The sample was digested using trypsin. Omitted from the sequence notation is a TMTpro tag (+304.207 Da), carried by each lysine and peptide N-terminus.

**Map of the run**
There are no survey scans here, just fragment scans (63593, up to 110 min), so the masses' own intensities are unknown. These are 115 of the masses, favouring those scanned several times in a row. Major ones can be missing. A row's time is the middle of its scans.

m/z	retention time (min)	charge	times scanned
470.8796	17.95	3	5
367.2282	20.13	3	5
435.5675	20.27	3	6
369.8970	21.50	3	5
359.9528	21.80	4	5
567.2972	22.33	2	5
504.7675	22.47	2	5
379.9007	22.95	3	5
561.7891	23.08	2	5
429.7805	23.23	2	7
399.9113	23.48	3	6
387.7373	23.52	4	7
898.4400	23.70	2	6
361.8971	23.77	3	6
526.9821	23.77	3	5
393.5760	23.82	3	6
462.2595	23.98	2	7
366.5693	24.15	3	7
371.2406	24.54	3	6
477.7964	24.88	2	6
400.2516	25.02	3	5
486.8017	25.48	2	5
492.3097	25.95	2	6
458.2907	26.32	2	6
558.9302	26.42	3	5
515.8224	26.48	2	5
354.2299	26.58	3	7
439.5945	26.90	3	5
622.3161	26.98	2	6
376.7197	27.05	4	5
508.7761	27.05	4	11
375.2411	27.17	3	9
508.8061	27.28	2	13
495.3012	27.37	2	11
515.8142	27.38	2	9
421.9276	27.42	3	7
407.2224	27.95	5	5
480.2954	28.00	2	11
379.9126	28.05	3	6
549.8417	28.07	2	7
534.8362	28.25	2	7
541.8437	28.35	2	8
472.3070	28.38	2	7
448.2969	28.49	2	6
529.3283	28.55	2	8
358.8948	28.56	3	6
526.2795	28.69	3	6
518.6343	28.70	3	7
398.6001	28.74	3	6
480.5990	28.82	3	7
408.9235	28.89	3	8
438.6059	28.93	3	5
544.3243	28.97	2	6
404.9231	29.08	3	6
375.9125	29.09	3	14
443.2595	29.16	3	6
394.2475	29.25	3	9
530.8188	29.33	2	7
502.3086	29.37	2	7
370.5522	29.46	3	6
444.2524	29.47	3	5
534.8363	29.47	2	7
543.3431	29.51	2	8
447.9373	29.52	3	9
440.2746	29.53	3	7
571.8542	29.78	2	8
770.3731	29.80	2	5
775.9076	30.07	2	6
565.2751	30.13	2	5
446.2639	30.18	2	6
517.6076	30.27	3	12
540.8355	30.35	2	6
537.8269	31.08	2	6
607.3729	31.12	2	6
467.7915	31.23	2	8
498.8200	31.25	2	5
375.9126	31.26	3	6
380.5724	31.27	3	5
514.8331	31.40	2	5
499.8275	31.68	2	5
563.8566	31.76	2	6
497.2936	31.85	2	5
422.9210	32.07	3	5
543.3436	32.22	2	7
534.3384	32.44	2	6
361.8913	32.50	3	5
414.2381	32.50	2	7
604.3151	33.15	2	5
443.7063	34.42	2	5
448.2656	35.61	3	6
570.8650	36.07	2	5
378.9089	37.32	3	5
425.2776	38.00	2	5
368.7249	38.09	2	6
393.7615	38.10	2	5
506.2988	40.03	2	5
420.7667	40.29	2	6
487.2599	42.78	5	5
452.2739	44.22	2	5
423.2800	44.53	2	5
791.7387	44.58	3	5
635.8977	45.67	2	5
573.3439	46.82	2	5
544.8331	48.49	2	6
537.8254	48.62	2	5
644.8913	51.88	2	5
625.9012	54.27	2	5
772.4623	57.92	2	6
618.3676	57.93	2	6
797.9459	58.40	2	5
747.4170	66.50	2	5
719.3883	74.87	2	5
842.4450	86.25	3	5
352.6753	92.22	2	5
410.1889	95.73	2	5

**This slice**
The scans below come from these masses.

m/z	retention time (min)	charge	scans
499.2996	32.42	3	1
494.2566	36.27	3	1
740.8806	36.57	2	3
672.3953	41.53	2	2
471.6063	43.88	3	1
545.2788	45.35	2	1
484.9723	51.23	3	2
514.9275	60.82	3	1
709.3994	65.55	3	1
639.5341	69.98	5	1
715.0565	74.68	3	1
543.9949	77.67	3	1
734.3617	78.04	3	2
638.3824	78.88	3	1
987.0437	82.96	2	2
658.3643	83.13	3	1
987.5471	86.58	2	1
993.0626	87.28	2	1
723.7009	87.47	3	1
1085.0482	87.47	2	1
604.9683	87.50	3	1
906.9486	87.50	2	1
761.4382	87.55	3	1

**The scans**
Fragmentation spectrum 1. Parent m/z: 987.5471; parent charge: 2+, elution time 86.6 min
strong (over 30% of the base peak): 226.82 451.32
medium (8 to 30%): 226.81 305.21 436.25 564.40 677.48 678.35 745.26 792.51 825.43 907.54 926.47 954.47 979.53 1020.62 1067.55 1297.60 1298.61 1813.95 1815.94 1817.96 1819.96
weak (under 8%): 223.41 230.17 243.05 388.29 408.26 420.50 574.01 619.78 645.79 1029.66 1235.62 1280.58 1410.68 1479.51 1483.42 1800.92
Best candidate: MNQFEIDDLLK
Confidence in the match: confident, 99%
Alternative assignments: nothing close
Peak assignments: {"305.21": "cleaved tag", "408.26": "a1", "436.25": "b1", "451.32": "y1", "564.40": "y2", "677.48": "y3", "678.35": "b3", "792.51": "y4", "825.43": "b4", "907.54": "y5", "926.47": "a5", "954.47": "b5", "1020.62": "y6", "1067.55": "b6", "1280.58": "b8-NH3", "1297.60": "b8", "1298.61": "b8 isotope", "1410.68": "b9"}

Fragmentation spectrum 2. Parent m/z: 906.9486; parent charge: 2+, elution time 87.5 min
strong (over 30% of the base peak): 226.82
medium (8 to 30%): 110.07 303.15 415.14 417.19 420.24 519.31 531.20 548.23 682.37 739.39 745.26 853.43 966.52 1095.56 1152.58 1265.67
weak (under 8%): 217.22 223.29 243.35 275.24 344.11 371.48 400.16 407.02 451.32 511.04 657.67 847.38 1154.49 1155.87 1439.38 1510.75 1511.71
Best candidate: DVYGNIEGLMNHF
Confidence in the match: confident, 99%
Alternative assignments: nothing close
Peak assignments: {"110.07": "imm H", "303.15": "y2", "400.16": "y3-NH3", "417.19": "y3", "420.24": "b1", "519.31": "b2", "531.20": "y4-NH3", "548.23": "y4", "682.37": "b3", "739.39": "b4", "847.38": "y7", "853.43": "b5", "966.52": "b6", "1095.56": "b7", "1152.58": "b8", "1265.67": "b9", "1510.75": "b11"}

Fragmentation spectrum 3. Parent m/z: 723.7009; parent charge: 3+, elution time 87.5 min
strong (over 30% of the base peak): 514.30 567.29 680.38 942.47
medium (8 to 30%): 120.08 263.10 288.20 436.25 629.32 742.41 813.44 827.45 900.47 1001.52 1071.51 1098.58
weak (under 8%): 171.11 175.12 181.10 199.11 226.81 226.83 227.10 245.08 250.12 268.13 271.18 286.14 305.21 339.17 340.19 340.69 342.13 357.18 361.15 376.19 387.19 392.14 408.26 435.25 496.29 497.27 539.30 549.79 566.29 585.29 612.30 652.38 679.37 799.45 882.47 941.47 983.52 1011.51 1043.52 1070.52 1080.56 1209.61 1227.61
Best candidate: MMLFDEPTSALDPELR
Confidence in the match: confident, 99%
Alternative assignments: nothing close
Peak assignments: {"120.08": "imm F", "171.11": "int PT-CO", "175.12": "y1", "181.10": "int PT-H2O", "199.11": "int PT", "227.10": "int EP", "245.08": "int DE", "263.10": "int FD", "268.13": "int PTS-H2O", "271.18": "y2-NH3", "286.14": "int PTS", "288.20": "y2", "305.21": "cleaved tag", "340.19": "int PEL", "342.13": "int DEP", "357.18": "int PTSA", "376.19": "int LFD", "387.19": "int SALD", "392.14": "int FDE", "408.26": "a1", "436.25": "b1", "496.29": "y4-H2O", "497.27": "y4-NH3", "514.30": "y4", "539.30": "a2", "549.79": "y10 2+", "567.29": "b2", "585.29": "int PTSALD", "612.30": "y5-NH3", "629.32": "y5", "652.38": "a3", "680.38": "b3", "742.41": "y6", "799.45": "a4", "813.44": "y7", "827.45": "b4", "882.47": "y8-H2O", "900.47": "y8", "942.47": "b5", "983.52": "y9-H2O", "1001.52": "y9", "1043.52": "a6", "1071.51": "b6", "1080.56": "y10-H2O", "1098.58": "y10", "1209.61": "y11-H2O", "1227.61": "y11"}

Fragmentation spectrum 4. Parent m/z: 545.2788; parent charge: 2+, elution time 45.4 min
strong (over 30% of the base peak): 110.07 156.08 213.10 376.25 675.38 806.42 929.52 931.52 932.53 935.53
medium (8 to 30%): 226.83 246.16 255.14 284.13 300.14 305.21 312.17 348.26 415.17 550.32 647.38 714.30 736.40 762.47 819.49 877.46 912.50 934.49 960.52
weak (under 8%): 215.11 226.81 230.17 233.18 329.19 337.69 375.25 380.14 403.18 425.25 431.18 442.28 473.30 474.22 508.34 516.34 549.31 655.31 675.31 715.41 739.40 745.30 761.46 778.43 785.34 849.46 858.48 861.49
Best candidate: APAMMAGH
Confidence in the match: confident, 99%
Alternative assignments: nothing close
Peak assignments: {"110.07": "imm H", "156.08": "y1", "213.10": "y2", "284.13": "y3", "300.14": "int PAM", "305.21": "cleaved tag", "348.26": "a1", "376.25": "b1", "415.17": "y4", "431.18": "int PAMM", "473.30": "b2", "516.34": "a3", "647.38": "a4", "675.38": "b4", "714.30": "y7", "778.43": "a5", "806.42": "b5", "849.46": "a6", "877.46": "b6", "934.49": "b7"}

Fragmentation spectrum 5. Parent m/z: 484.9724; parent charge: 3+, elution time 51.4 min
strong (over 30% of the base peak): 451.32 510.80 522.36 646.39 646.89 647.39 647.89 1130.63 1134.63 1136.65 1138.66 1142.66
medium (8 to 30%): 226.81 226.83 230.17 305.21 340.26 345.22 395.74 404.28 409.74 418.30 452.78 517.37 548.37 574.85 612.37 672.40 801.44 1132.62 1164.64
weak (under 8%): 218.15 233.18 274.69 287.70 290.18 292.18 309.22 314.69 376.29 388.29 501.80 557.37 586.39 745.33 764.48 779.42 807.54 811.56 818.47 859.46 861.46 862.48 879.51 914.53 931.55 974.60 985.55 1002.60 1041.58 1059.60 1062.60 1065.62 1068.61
Best candidate: LRDELAK
Confidence in the match: likely, 75%
Alternative assignments: IRDELAK (unlikely, 25%)
Mass alone cannot separate the I and L versions.
Peak assignments (best match): {"287.70": "b2 2+", "305.21": "cleaved tag", "345.22": "b3 2+", "409.74": "b4 2+", "418.30": "b1", "451.32": "y1", "501.80": "b6 2+", "522.36": "y2", "557.37": "b2-NH3", "672.40": "b3-NH3", "764.48": "y4", "801.44": "b4-NH3", "818.47": "b4", "862.48": "y5-NH3", "879.51": "y5", "914.53": "b5-NH3", "931.55": "b5", "1002.60": "b6"}

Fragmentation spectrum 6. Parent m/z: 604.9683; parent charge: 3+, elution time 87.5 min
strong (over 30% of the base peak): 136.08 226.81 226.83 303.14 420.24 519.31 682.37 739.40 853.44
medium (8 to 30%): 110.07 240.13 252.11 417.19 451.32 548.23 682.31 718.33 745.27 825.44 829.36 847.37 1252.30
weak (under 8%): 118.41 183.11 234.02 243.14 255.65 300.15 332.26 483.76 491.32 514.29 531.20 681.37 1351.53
Same neutral mass as scan 2, at another charge and at about the same time. Recurring here: scan 2's b2, b3, b4, b5, y2, y3, y4 and y7.
Best candidate: DVYGNIEGLMNHF
Confidence in the match: confident, 99%
Alternative assignments: nothing close
Peak assignments: {"110.07": "imm H", "136.08": "imm Y", "243.14": "int IE", "252.11": "int NH", "300.15": "int IEG", "303.14": "y2", "417.19": "y3", "420.24": "b1", "491.32": "a2", "519.31": "b2", "531.20": "y4-NH3", "548.23": "y4", "682.37": "b3", "718.33": "y6", "739.40": "b4", "825.44": "a5", "829.36": "y7-H2O", "847.37": "y7", "853.44": "b5"}

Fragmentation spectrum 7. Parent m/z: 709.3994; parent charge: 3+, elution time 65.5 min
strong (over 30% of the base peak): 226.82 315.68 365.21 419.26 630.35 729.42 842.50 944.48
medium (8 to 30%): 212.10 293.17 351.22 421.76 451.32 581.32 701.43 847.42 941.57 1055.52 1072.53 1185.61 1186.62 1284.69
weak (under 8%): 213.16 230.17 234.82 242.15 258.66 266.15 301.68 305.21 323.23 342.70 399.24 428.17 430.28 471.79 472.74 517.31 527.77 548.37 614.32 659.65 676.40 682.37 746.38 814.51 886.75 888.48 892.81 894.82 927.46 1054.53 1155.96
Best candidate: NPNVIVIQPTDNSALAR
Confidence in the match: confident, 99%
Alternative assignments: nothing close
Peak assignments: {"212.10": "int PN", "213.16": "int VI", "242.15": "int IQ", "305.21": "cleaved tag", "419.26": "b1", "428.17": "int PTDN", "430.28": "y4", "472.74": "y9 2+", "517.31": "y5", "527.77": "y10-H2O 2+", "614.32": "y6-NH3", "630.35": "b3", "701.43": "a4", "729.42": "b4", "746.38": "y7", "814.51": "a5", "842.50": "b5", "847.42": "y8", "927.46": "y9-NH3", "941.57": "b6", "944.48": "y9", "1054.53": "y10-H2O", "1055.52": "y10-NH3", "1072.53": "y10", "1185.61": "y11", "1186.62": "y11 isotope", "1284.69": "y12"}

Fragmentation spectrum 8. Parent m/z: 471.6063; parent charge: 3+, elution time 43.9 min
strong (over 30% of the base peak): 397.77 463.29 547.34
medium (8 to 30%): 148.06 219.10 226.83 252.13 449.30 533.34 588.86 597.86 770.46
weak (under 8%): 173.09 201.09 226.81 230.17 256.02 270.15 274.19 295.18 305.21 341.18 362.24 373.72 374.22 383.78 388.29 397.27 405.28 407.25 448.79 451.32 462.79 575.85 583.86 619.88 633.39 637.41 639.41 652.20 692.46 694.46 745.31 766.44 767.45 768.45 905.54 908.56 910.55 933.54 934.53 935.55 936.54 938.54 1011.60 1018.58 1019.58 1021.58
Best candidate: GKMPATAE
Confidence in the match: confident, 99%
Alternative assignments: nothing close
Peak assignments: {"148.06": "y1", "173.09": "int AT", "201.09": "y2-H2O", "219.10": "y2", "252.13": "int PAT-H2O", "270.15": "int PAT", "305.21": "cleaved tag", "341.18": "int PATA", "362.24": "b1", "397.77": "b2 2+", "463.29": "b3 2+", "547.34": "b5 2+", "588.86": "b6-H2O 2+", "597.86": "b6 2+", "908.56": "b3-NH3"}

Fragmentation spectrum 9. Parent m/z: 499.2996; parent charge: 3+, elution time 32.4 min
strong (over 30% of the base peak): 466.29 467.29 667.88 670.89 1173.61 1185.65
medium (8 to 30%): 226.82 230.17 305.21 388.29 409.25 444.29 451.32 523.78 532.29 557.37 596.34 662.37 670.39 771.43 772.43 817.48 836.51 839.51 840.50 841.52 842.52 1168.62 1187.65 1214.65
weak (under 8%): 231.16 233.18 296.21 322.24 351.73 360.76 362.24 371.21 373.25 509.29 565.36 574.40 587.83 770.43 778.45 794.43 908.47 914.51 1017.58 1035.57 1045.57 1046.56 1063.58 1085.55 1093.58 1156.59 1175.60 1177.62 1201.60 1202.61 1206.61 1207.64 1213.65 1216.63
Best candidate: RLQDNNK
Confidence in the match: probable, 90%
Alternative assignments: nothing close
Peak assignments: {"231.16": "b1 2+", "305.21": "cleaved tag", "351.73": "b3 2+", "409.25": "b4 2+", "451.32": "y1", "509.29": "y6-H2O 2+", "557.37": "b2-NH3", "565.36": "y2", "574.40": "b2", "662.37": "y3-NH3", "794.43": "y4", "817.48": "b4", "914.51": "b5-NH3", "1017.58": "a6", "1035.57": "y6", "1045.57": "b6"}

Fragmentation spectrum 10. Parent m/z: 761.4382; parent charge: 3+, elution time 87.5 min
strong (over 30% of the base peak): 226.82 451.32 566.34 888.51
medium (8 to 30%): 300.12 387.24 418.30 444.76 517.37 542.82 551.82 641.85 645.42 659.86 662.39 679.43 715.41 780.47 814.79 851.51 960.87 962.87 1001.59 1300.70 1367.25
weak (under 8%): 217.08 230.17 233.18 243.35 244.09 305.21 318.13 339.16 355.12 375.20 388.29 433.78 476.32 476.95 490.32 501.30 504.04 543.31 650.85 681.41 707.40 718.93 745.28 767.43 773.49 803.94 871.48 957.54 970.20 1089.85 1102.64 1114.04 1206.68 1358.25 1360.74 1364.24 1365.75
Best candidate: LVQQDLTDTLATLDK
Confidence in the match: confident, 99%
Alternative assignments: nothing close
Peak assignments: {"300.12": "int TDT-H2O", "305.21": "cleaved tag", "318.13": "int TDT", "418.30": "b1", "451.32": "y1", "517.37": "b2", "566.34": "y2", "645.42": "b3", "679.43": "y3", "773.49": "b4", "780.47": "y4", "851.51": "y5", "871.48": "b5-NH3", "888.51": "b5", "1001.59": "b6", "1102.64": "b7", "1300.70": "b9-H2O"}

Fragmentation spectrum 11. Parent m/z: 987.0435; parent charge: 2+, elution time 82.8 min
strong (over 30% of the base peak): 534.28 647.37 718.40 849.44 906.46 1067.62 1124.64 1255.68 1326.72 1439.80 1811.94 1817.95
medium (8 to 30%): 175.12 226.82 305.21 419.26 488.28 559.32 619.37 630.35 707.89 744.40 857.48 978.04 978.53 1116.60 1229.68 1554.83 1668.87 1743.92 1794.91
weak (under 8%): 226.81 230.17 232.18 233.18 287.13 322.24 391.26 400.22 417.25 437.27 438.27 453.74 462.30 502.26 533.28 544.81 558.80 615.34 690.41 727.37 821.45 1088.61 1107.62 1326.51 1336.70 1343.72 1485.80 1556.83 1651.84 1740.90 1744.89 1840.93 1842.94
Best candidate: NDIAMGPLINAAALER
Confidence in the match: confident, 99%
Alternative assignments: nothing close
Peak assignments: {"175.12": "y1", "287.13": "y2-NH3", "305.21": "cleaved tag", "391.26": "a1", "400.22": "y3-NH3", "417.25": "y3", "419.26": "b1", "438.27": "int PLIN", "488.28": "y4", "534.28": "b2", "559.32": "y5", "619.37": "a3", "630.35": "y6", "647.37": "b3", "690.41": "a4", "718.40": "b4", "727.37": "y7-NH3", "744.40": "y7", "821.45": "a5", "849.44": "b5", "857.48": "y8", "906.46": "b6", "978.04": "precursor-H2O 2+", "978.53": "precursor-NH3 2+", "1067.62": "y10", "1088.61": "a8", "1107.62": "y11-NH3", "1116.60": "b8", "1124.64": "y11", "1229.68": "b9", "1255.68": "y12", "1326.72": "y13", "1343.72": "b10", "1439.80": "y14", "1485.80": "b12", "1554.83": "y15", "1556.83": "b13"}

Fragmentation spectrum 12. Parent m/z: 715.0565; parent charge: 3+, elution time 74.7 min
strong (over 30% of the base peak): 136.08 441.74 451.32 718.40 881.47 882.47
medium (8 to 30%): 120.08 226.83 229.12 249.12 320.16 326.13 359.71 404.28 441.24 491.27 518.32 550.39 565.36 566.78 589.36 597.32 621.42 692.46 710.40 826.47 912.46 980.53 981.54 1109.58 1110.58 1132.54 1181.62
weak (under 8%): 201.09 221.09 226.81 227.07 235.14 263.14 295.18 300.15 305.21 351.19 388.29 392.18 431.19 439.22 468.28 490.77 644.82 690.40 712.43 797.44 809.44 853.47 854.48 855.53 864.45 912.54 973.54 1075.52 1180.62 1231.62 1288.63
Best candidate: YELSDYGVGYAAVK
Confidence in the match: confident, 99%
Alternative assignments: nothing close
Peak assignments: {"136.08": "imm Y", "305.21": "cleaved tag", "320.16": "int YGV", "451.32": "y1", "468.28": "b1", "550.39": "y2", "597.32": "b2", "621.42": "y3", "692.46": "y4", "710.40": "b3", "797.44": "b4", "855.53": "y5", "912.46": "b5", "912.54": "y6", "1075.52": "b6", "1132.54": "b7", "1231.62": "b8", "1288.63": "b9"}

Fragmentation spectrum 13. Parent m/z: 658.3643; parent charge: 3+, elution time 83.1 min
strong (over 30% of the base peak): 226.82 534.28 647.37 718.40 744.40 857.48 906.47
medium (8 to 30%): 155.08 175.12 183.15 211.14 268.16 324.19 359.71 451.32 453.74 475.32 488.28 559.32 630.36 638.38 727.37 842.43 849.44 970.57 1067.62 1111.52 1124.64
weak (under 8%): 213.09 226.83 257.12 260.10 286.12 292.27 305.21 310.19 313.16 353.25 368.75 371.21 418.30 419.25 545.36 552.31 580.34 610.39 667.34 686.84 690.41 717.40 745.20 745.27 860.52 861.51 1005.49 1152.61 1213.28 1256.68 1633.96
The same neutral mass as scan 11, in a different charge state and at about the same time. Shared peaks include that scan's y1, y4, y5, y6, y7, y8, y10 and y11.
Best candidate: NDIAMGPLINAAALER
Confidence in the match: confident, 99%
Alternative assignments: nothing close
Peak assignments: {"155.08": "int GP", "175.12": "y1", "183.15": "int PL-CO", "211.14": "int PL", "257.12": "int NAA", "260.10": "int AMG", "268.16": "int GPL", "286.12": "int MGP", "305.21": "cleaved tag", "419.25": "b1", "488.28": "y4", "534.28": "b2", "559.32": "y5", "630.36": "y6", "647.37": "b3", "690.41": "a4", "718.40": "b4", "727.37": "y7-NH3", "744.40": "y7", "849.44": "b5", "857.48": "y8", "906.47": "b6", "970.57": "y9", "1067.62": "y10", "1124.64": "y11"}

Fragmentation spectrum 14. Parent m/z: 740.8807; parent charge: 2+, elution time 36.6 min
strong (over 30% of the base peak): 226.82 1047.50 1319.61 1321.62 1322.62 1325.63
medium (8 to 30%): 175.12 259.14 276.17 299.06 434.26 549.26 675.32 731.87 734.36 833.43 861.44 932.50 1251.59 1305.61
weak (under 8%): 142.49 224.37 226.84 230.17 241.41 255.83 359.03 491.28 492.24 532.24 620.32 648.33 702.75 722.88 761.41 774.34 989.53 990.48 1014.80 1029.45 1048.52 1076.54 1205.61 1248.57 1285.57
Best candidate: EGENVVGSETR
Confidence in the match: confident, 99%
Alternative assignments: nothing close
Peak assignments: {"175.12": "y1", "259.14": "y2-NH3", "276.17": "y2", "434.26": "b1", "491.28": "b2", "492.24": "y4", "532.24": "y5-NH3", "549.26": "y5", "620.32": "b3", "648.33": "y6", "731.87": "precursor-H2O 2+", "734.36": "b4", "833.43": "b5", "861.44": "y8", "932.50": "b6", "989.53": "b7", "990.48": "y9", "1047.50": "y10", "1076.54": "b8", "1205.61": "b9"}

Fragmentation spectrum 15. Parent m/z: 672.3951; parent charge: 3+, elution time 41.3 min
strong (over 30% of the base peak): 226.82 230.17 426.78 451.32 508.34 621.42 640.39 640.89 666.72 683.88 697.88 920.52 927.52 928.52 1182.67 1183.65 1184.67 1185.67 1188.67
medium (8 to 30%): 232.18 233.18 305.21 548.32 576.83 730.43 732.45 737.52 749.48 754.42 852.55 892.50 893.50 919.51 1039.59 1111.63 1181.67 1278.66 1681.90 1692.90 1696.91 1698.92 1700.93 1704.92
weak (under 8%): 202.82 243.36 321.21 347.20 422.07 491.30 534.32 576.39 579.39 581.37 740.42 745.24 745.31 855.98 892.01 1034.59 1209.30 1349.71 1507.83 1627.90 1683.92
Best candidate: KDENGNQIGK
Confidence in the match: confident, 99%
Alternative assignments: nothing close
Peak assignments: {"305.21": "cleaved tag", "426.78": "b2 2+", "451.32": "y1", "491.30": "b3 2+", "508.34": "y2", "548.32": "b4 2+", "576.83": "b5 2+", "621.42": "y3", "666.72": "precursor-NH3 3+", "697.88": "b7 2+", "732.45": "y4-NH3", "737.52": "b1", "749.48": "y4", "754.42": "b8 2+", "852.55": "b2", "1034.59": "y7", "1278.66": "y9", "1507.83": "b8"}

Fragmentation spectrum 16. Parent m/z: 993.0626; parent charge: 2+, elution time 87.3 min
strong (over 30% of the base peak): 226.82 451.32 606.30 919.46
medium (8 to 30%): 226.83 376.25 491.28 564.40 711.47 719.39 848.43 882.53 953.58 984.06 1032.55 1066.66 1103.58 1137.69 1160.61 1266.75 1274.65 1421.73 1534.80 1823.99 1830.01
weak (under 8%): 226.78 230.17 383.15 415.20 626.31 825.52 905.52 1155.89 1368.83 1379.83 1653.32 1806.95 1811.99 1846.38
Best candidate: ADDIEALAGNFIK
Confidence in the match: confident, 99%
Alternative assignments: nothing close
Peak assignments: {"376.25": "b1", "451.32": "y1", "491.28": "b2", "564.40": "y2", "606.30": "b3", "711.47": "y3", "719.39": "b4", "825.52": "y4", "848.43": "b5", "882.53": "y5", "919.46": "b6", "953.58": "y6", "984.06": "precursor-H2O 2+", "1032.55": "b7", "1066.66": "y7", "1103.58": "b8", "1137.69": "y8", "1160.61": "b9", "1266.75": "y9", "1274.65": "b10", "1379.83": "y10", "1421.73": "b11", "1534.80": "b12"}

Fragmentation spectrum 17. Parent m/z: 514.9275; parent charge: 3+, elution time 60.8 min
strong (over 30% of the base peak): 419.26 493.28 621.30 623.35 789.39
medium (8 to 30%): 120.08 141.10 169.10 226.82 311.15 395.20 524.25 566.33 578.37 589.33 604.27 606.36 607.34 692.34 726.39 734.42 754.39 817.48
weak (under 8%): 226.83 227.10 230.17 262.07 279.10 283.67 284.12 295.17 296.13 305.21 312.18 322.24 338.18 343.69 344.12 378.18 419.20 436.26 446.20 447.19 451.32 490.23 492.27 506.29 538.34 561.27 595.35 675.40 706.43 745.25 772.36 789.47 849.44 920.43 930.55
Best candidate: NFGMPAPEGYR
Confidence in the match: confident, 99%
Alternative assignments: nothing close
Peak assignments: {"120.08": "imm F", "141.10": "int PA-CO", "169.10": "int PA", "227.10": "int PE", "284.12": "int PEG", "305.21": "cleaved tag", "311.15": "y5 2+", "338.18": "y2", "378.18": "y3-NH3", "395.20": "y3", "419.26": "b1", "447.19": "int PEGY", "524.25": "y4", "566.33": "b2", "595.35": "a3", "604.27": "y5-NH3", "621.30": "y5", "623.35": "b3", "692.34": "y6", "726.39": "a4", "754.39": "b4", "772.36": "y7-NH3", "789.39": "y7", "920.43": "y8"}

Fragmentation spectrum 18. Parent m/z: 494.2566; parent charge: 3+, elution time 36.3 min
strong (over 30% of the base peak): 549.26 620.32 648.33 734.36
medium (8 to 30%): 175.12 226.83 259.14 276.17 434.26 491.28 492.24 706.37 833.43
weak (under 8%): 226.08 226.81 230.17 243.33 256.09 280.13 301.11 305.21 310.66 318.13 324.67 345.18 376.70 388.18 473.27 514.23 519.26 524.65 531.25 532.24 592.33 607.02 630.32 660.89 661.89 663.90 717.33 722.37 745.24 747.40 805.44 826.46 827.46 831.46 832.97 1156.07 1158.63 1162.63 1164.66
The same neutral mass as scan 14, at another charge and at about the same time. Shared peaks include scan 14's b3, b4, b5, y1, y2, y4, y5 and y6.
Best candidate: EGENVVGSETR
Confidence in the match: confident, 99%
Alternative assignments: nothing close
Peak assignments: {"175.12": "y1", "259.14": "y2-NH3", "276.17": "y2", "301.11": "int GEN", "305.21": "cleaved tag", "318.13": "int SET", "324.67": "y6 2+", "388.18": "y3-NH3", "434.26": "b1", "473.27": "b2-H2O", "491.28": "b2", "492.24": "y4", "531.25": "y5-H2O", "532.24": "y5-NH3", "549.26": "y5", "592.33": "a3", "620.32": "b3", "630.32": "y6-H2O", "648.33": "y6", "706.37": "a4", "717.33": "b4-NH3", "734.36": "b4", "747.40": "y7", "805.44": "a5", "833.43": "b5"}

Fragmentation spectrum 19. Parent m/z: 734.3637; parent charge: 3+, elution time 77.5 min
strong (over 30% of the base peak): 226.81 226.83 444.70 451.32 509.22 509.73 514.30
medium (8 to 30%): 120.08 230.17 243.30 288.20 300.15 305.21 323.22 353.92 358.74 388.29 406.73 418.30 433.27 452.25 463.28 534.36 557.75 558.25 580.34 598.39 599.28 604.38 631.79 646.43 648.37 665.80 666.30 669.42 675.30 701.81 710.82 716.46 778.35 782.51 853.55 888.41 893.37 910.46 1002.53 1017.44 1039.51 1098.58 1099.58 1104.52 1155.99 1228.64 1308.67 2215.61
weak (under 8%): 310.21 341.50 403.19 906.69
Compared with scan 3, the neutral mass is about 31.99 Da heavier. Recurring here: scan 3's y2, y4 and y10. Moved by the same mass: that scan's b2 to 599.28.
Best candidate: M[Oxidation]M[Oxidation]LFDEPTSALDPELR
Confidence in the match: probable, 90%
Alternative assignments: nothing close
Peak assignments: {"120.08": "imm F", "288.20": "y2", "305.21": "cleaved tag", "452.25": "b1", "514.30": "y4", "599.28": "b2", "648.37": "b3-CH4SO", "910.46": "b5-CH4SO", "1039.51": "b6-CH4SO", "1098.58": "y10", "1099.58": "y10 isotope"}

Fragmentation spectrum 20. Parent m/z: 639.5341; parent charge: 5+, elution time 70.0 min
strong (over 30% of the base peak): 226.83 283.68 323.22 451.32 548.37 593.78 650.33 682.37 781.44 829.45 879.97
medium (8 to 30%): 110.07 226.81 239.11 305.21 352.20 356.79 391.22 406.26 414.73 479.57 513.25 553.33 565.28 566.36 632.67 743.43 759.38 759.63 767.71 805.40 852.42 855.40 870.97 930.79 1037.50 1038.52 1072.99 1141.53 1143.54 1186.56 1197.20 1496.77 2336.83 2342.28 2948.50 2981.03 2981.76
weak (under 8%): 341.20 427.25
Best candidate: no confident match

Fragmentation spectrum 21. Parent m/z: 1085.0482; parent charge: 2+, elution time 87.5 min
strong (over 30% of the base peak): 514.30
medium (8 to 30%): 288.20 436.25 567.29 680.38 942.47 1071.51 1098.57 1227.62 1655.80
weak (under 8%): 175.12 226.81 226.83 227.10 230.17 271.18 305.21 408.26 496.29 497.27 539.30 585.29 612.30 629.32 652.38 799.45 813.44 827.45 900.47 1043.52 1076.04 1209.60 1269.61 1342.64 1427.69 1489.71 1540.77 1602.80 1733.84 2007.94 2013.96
Same neutral mass as scan 3, at another charge and at about the same time. Shared peaks include scan 3's y1, y2, y4, y5, y7, y8, y10 and y11.
Best candidate: MMLFDEPTSALDPELR
Confidence in the match: confident, 99%
Alternative assignments: nothing close
Peak assignments: {"175.12": "y1", "227.10": "int EP", "271.18": "y2-NH3", "288.20": "y2", "305.21": "cleaved tag", "408.26": "a1", "436.25": "b1", "496.29": "y4-H2O", "497.27": "y4-NH3", "514.30": "y4", "539.30": "a2", "567.29": "b2", "585.29": "int PTSALD", "612.30": "y5-NH3", "629.32": "y5", "652.38": "a3", "680.38": "b3", "799.45": "a4", "813.44": "y7", "827.45": "b4", "900.47": "y8", "942.47": "b5", "1043.52": "a6", "1071.51": "b6", "1076.04": "precursor-H2O 2+", "1098.57": "y10", "1209.60": "y11-H2O", "1227.62": "y11", "1269.61": "b8", "1342.64": "y12", "1427.69": "b10", "1489.71": "y13", "1540.77": "b11", "1602.80": "y14", "1655.80": "b12", "1733.84": "y15"}

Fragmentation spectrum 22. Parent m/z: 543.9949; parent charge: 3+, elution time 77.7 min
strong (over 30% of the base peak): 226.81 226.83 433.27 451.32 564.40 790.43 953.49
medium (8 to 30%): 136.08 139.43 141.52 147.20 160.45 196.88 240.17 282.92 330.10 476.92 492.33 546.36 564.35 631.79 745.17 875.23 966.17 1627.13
Best candidate: QLEDYILK
Confidence in the match: likely, 70%
Alternative assignments: QLEDYIIK (unlikely, 25%)
Mass alone cannot separate the I and L versions.
Peak assignments (best match): {"136.08": "imm Y", "433.27": "b1", "451.32": "y1", "546.36": "b2", "564.40": "y2", "790.43": "b4", "953.49": "b5"}

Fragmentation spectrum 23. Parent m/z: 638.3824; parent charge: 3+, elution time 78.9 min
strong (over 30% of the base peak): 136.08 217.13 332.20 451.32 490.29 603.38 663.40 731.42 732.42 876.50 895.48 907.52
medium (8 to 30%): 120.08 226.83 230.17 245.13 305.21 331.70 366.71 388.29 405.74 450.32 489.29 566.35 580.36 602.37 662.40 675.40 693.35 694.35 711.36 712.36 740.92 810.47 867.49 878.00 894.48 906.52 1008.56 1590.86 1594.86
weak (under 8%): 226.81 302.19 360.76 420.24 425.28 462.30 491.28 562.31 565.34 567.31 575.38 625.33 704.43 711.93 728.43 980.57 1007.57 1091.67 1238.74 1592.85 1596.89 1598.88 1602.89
Best candidate: ADAIFIEELRK
Confidence in the match: probable, 90%
Alternative assignments: nothing close
Peak assignments: {"120.08": "imm F", "305.21": "cleaved tag", "360.76": "y3 2+", "425.28": "y4 2+", "451.32": "y1", "491.28": "b2", "562.31": "b3", "675.40": "b4", "711.93": "y9 2+", "1091.67": "y6", "1238.74": "y7"}
Likely also present: GQIEYIPFPDK [z=3] - b2 490.29, y2 566.35, b3 603.38, y3 663.40, b4 732.42, y4 810.47, b5 895.48, y5 907.52, b6 1008.56

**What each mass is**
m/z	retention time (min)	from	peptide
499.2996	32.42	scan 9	RLQDNNK
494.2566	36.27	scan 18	EGENVVGSETR
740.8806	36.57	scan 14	EGENVVGSETR
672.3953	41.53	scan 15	KDENGNQIGK
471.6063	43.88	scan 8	GKMPATAE
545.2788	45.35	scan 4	APAMMAGH
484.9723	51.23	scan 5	LRDELAK (I or L uncertain)
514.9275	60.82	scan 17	NFGMPAPEGYR
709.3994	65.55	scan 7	NPNVIVIQPTDNSALAR
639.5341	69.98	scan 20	unknown
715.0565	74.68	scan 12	YELSDYGVGYAAVK
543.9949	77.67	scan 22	QLEDYILK (I or L uncertain)
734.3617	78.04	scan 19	M[Oxidation]M[Oxidation]LFDEPTSALDPELR
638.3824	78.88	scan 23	ADAIFIEELRK
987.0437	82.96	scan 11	NDIAMGPLINAAALER
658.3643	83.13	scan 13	NDIAMGPLINAAALER
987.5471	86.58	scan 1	MNQFEIDDLLK
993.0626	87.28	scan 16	ADDIEALAGNFIK
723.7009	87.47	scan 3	MMLFDEPTSALDPELR
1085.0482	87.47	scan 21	MMLFDEPTSALDPELR
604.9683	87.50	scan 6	DVYGNIEGLMNHF
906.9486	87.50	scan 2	DVYGNIEGLMNHF
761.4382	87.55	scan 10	LVQQDLTDTLATLDK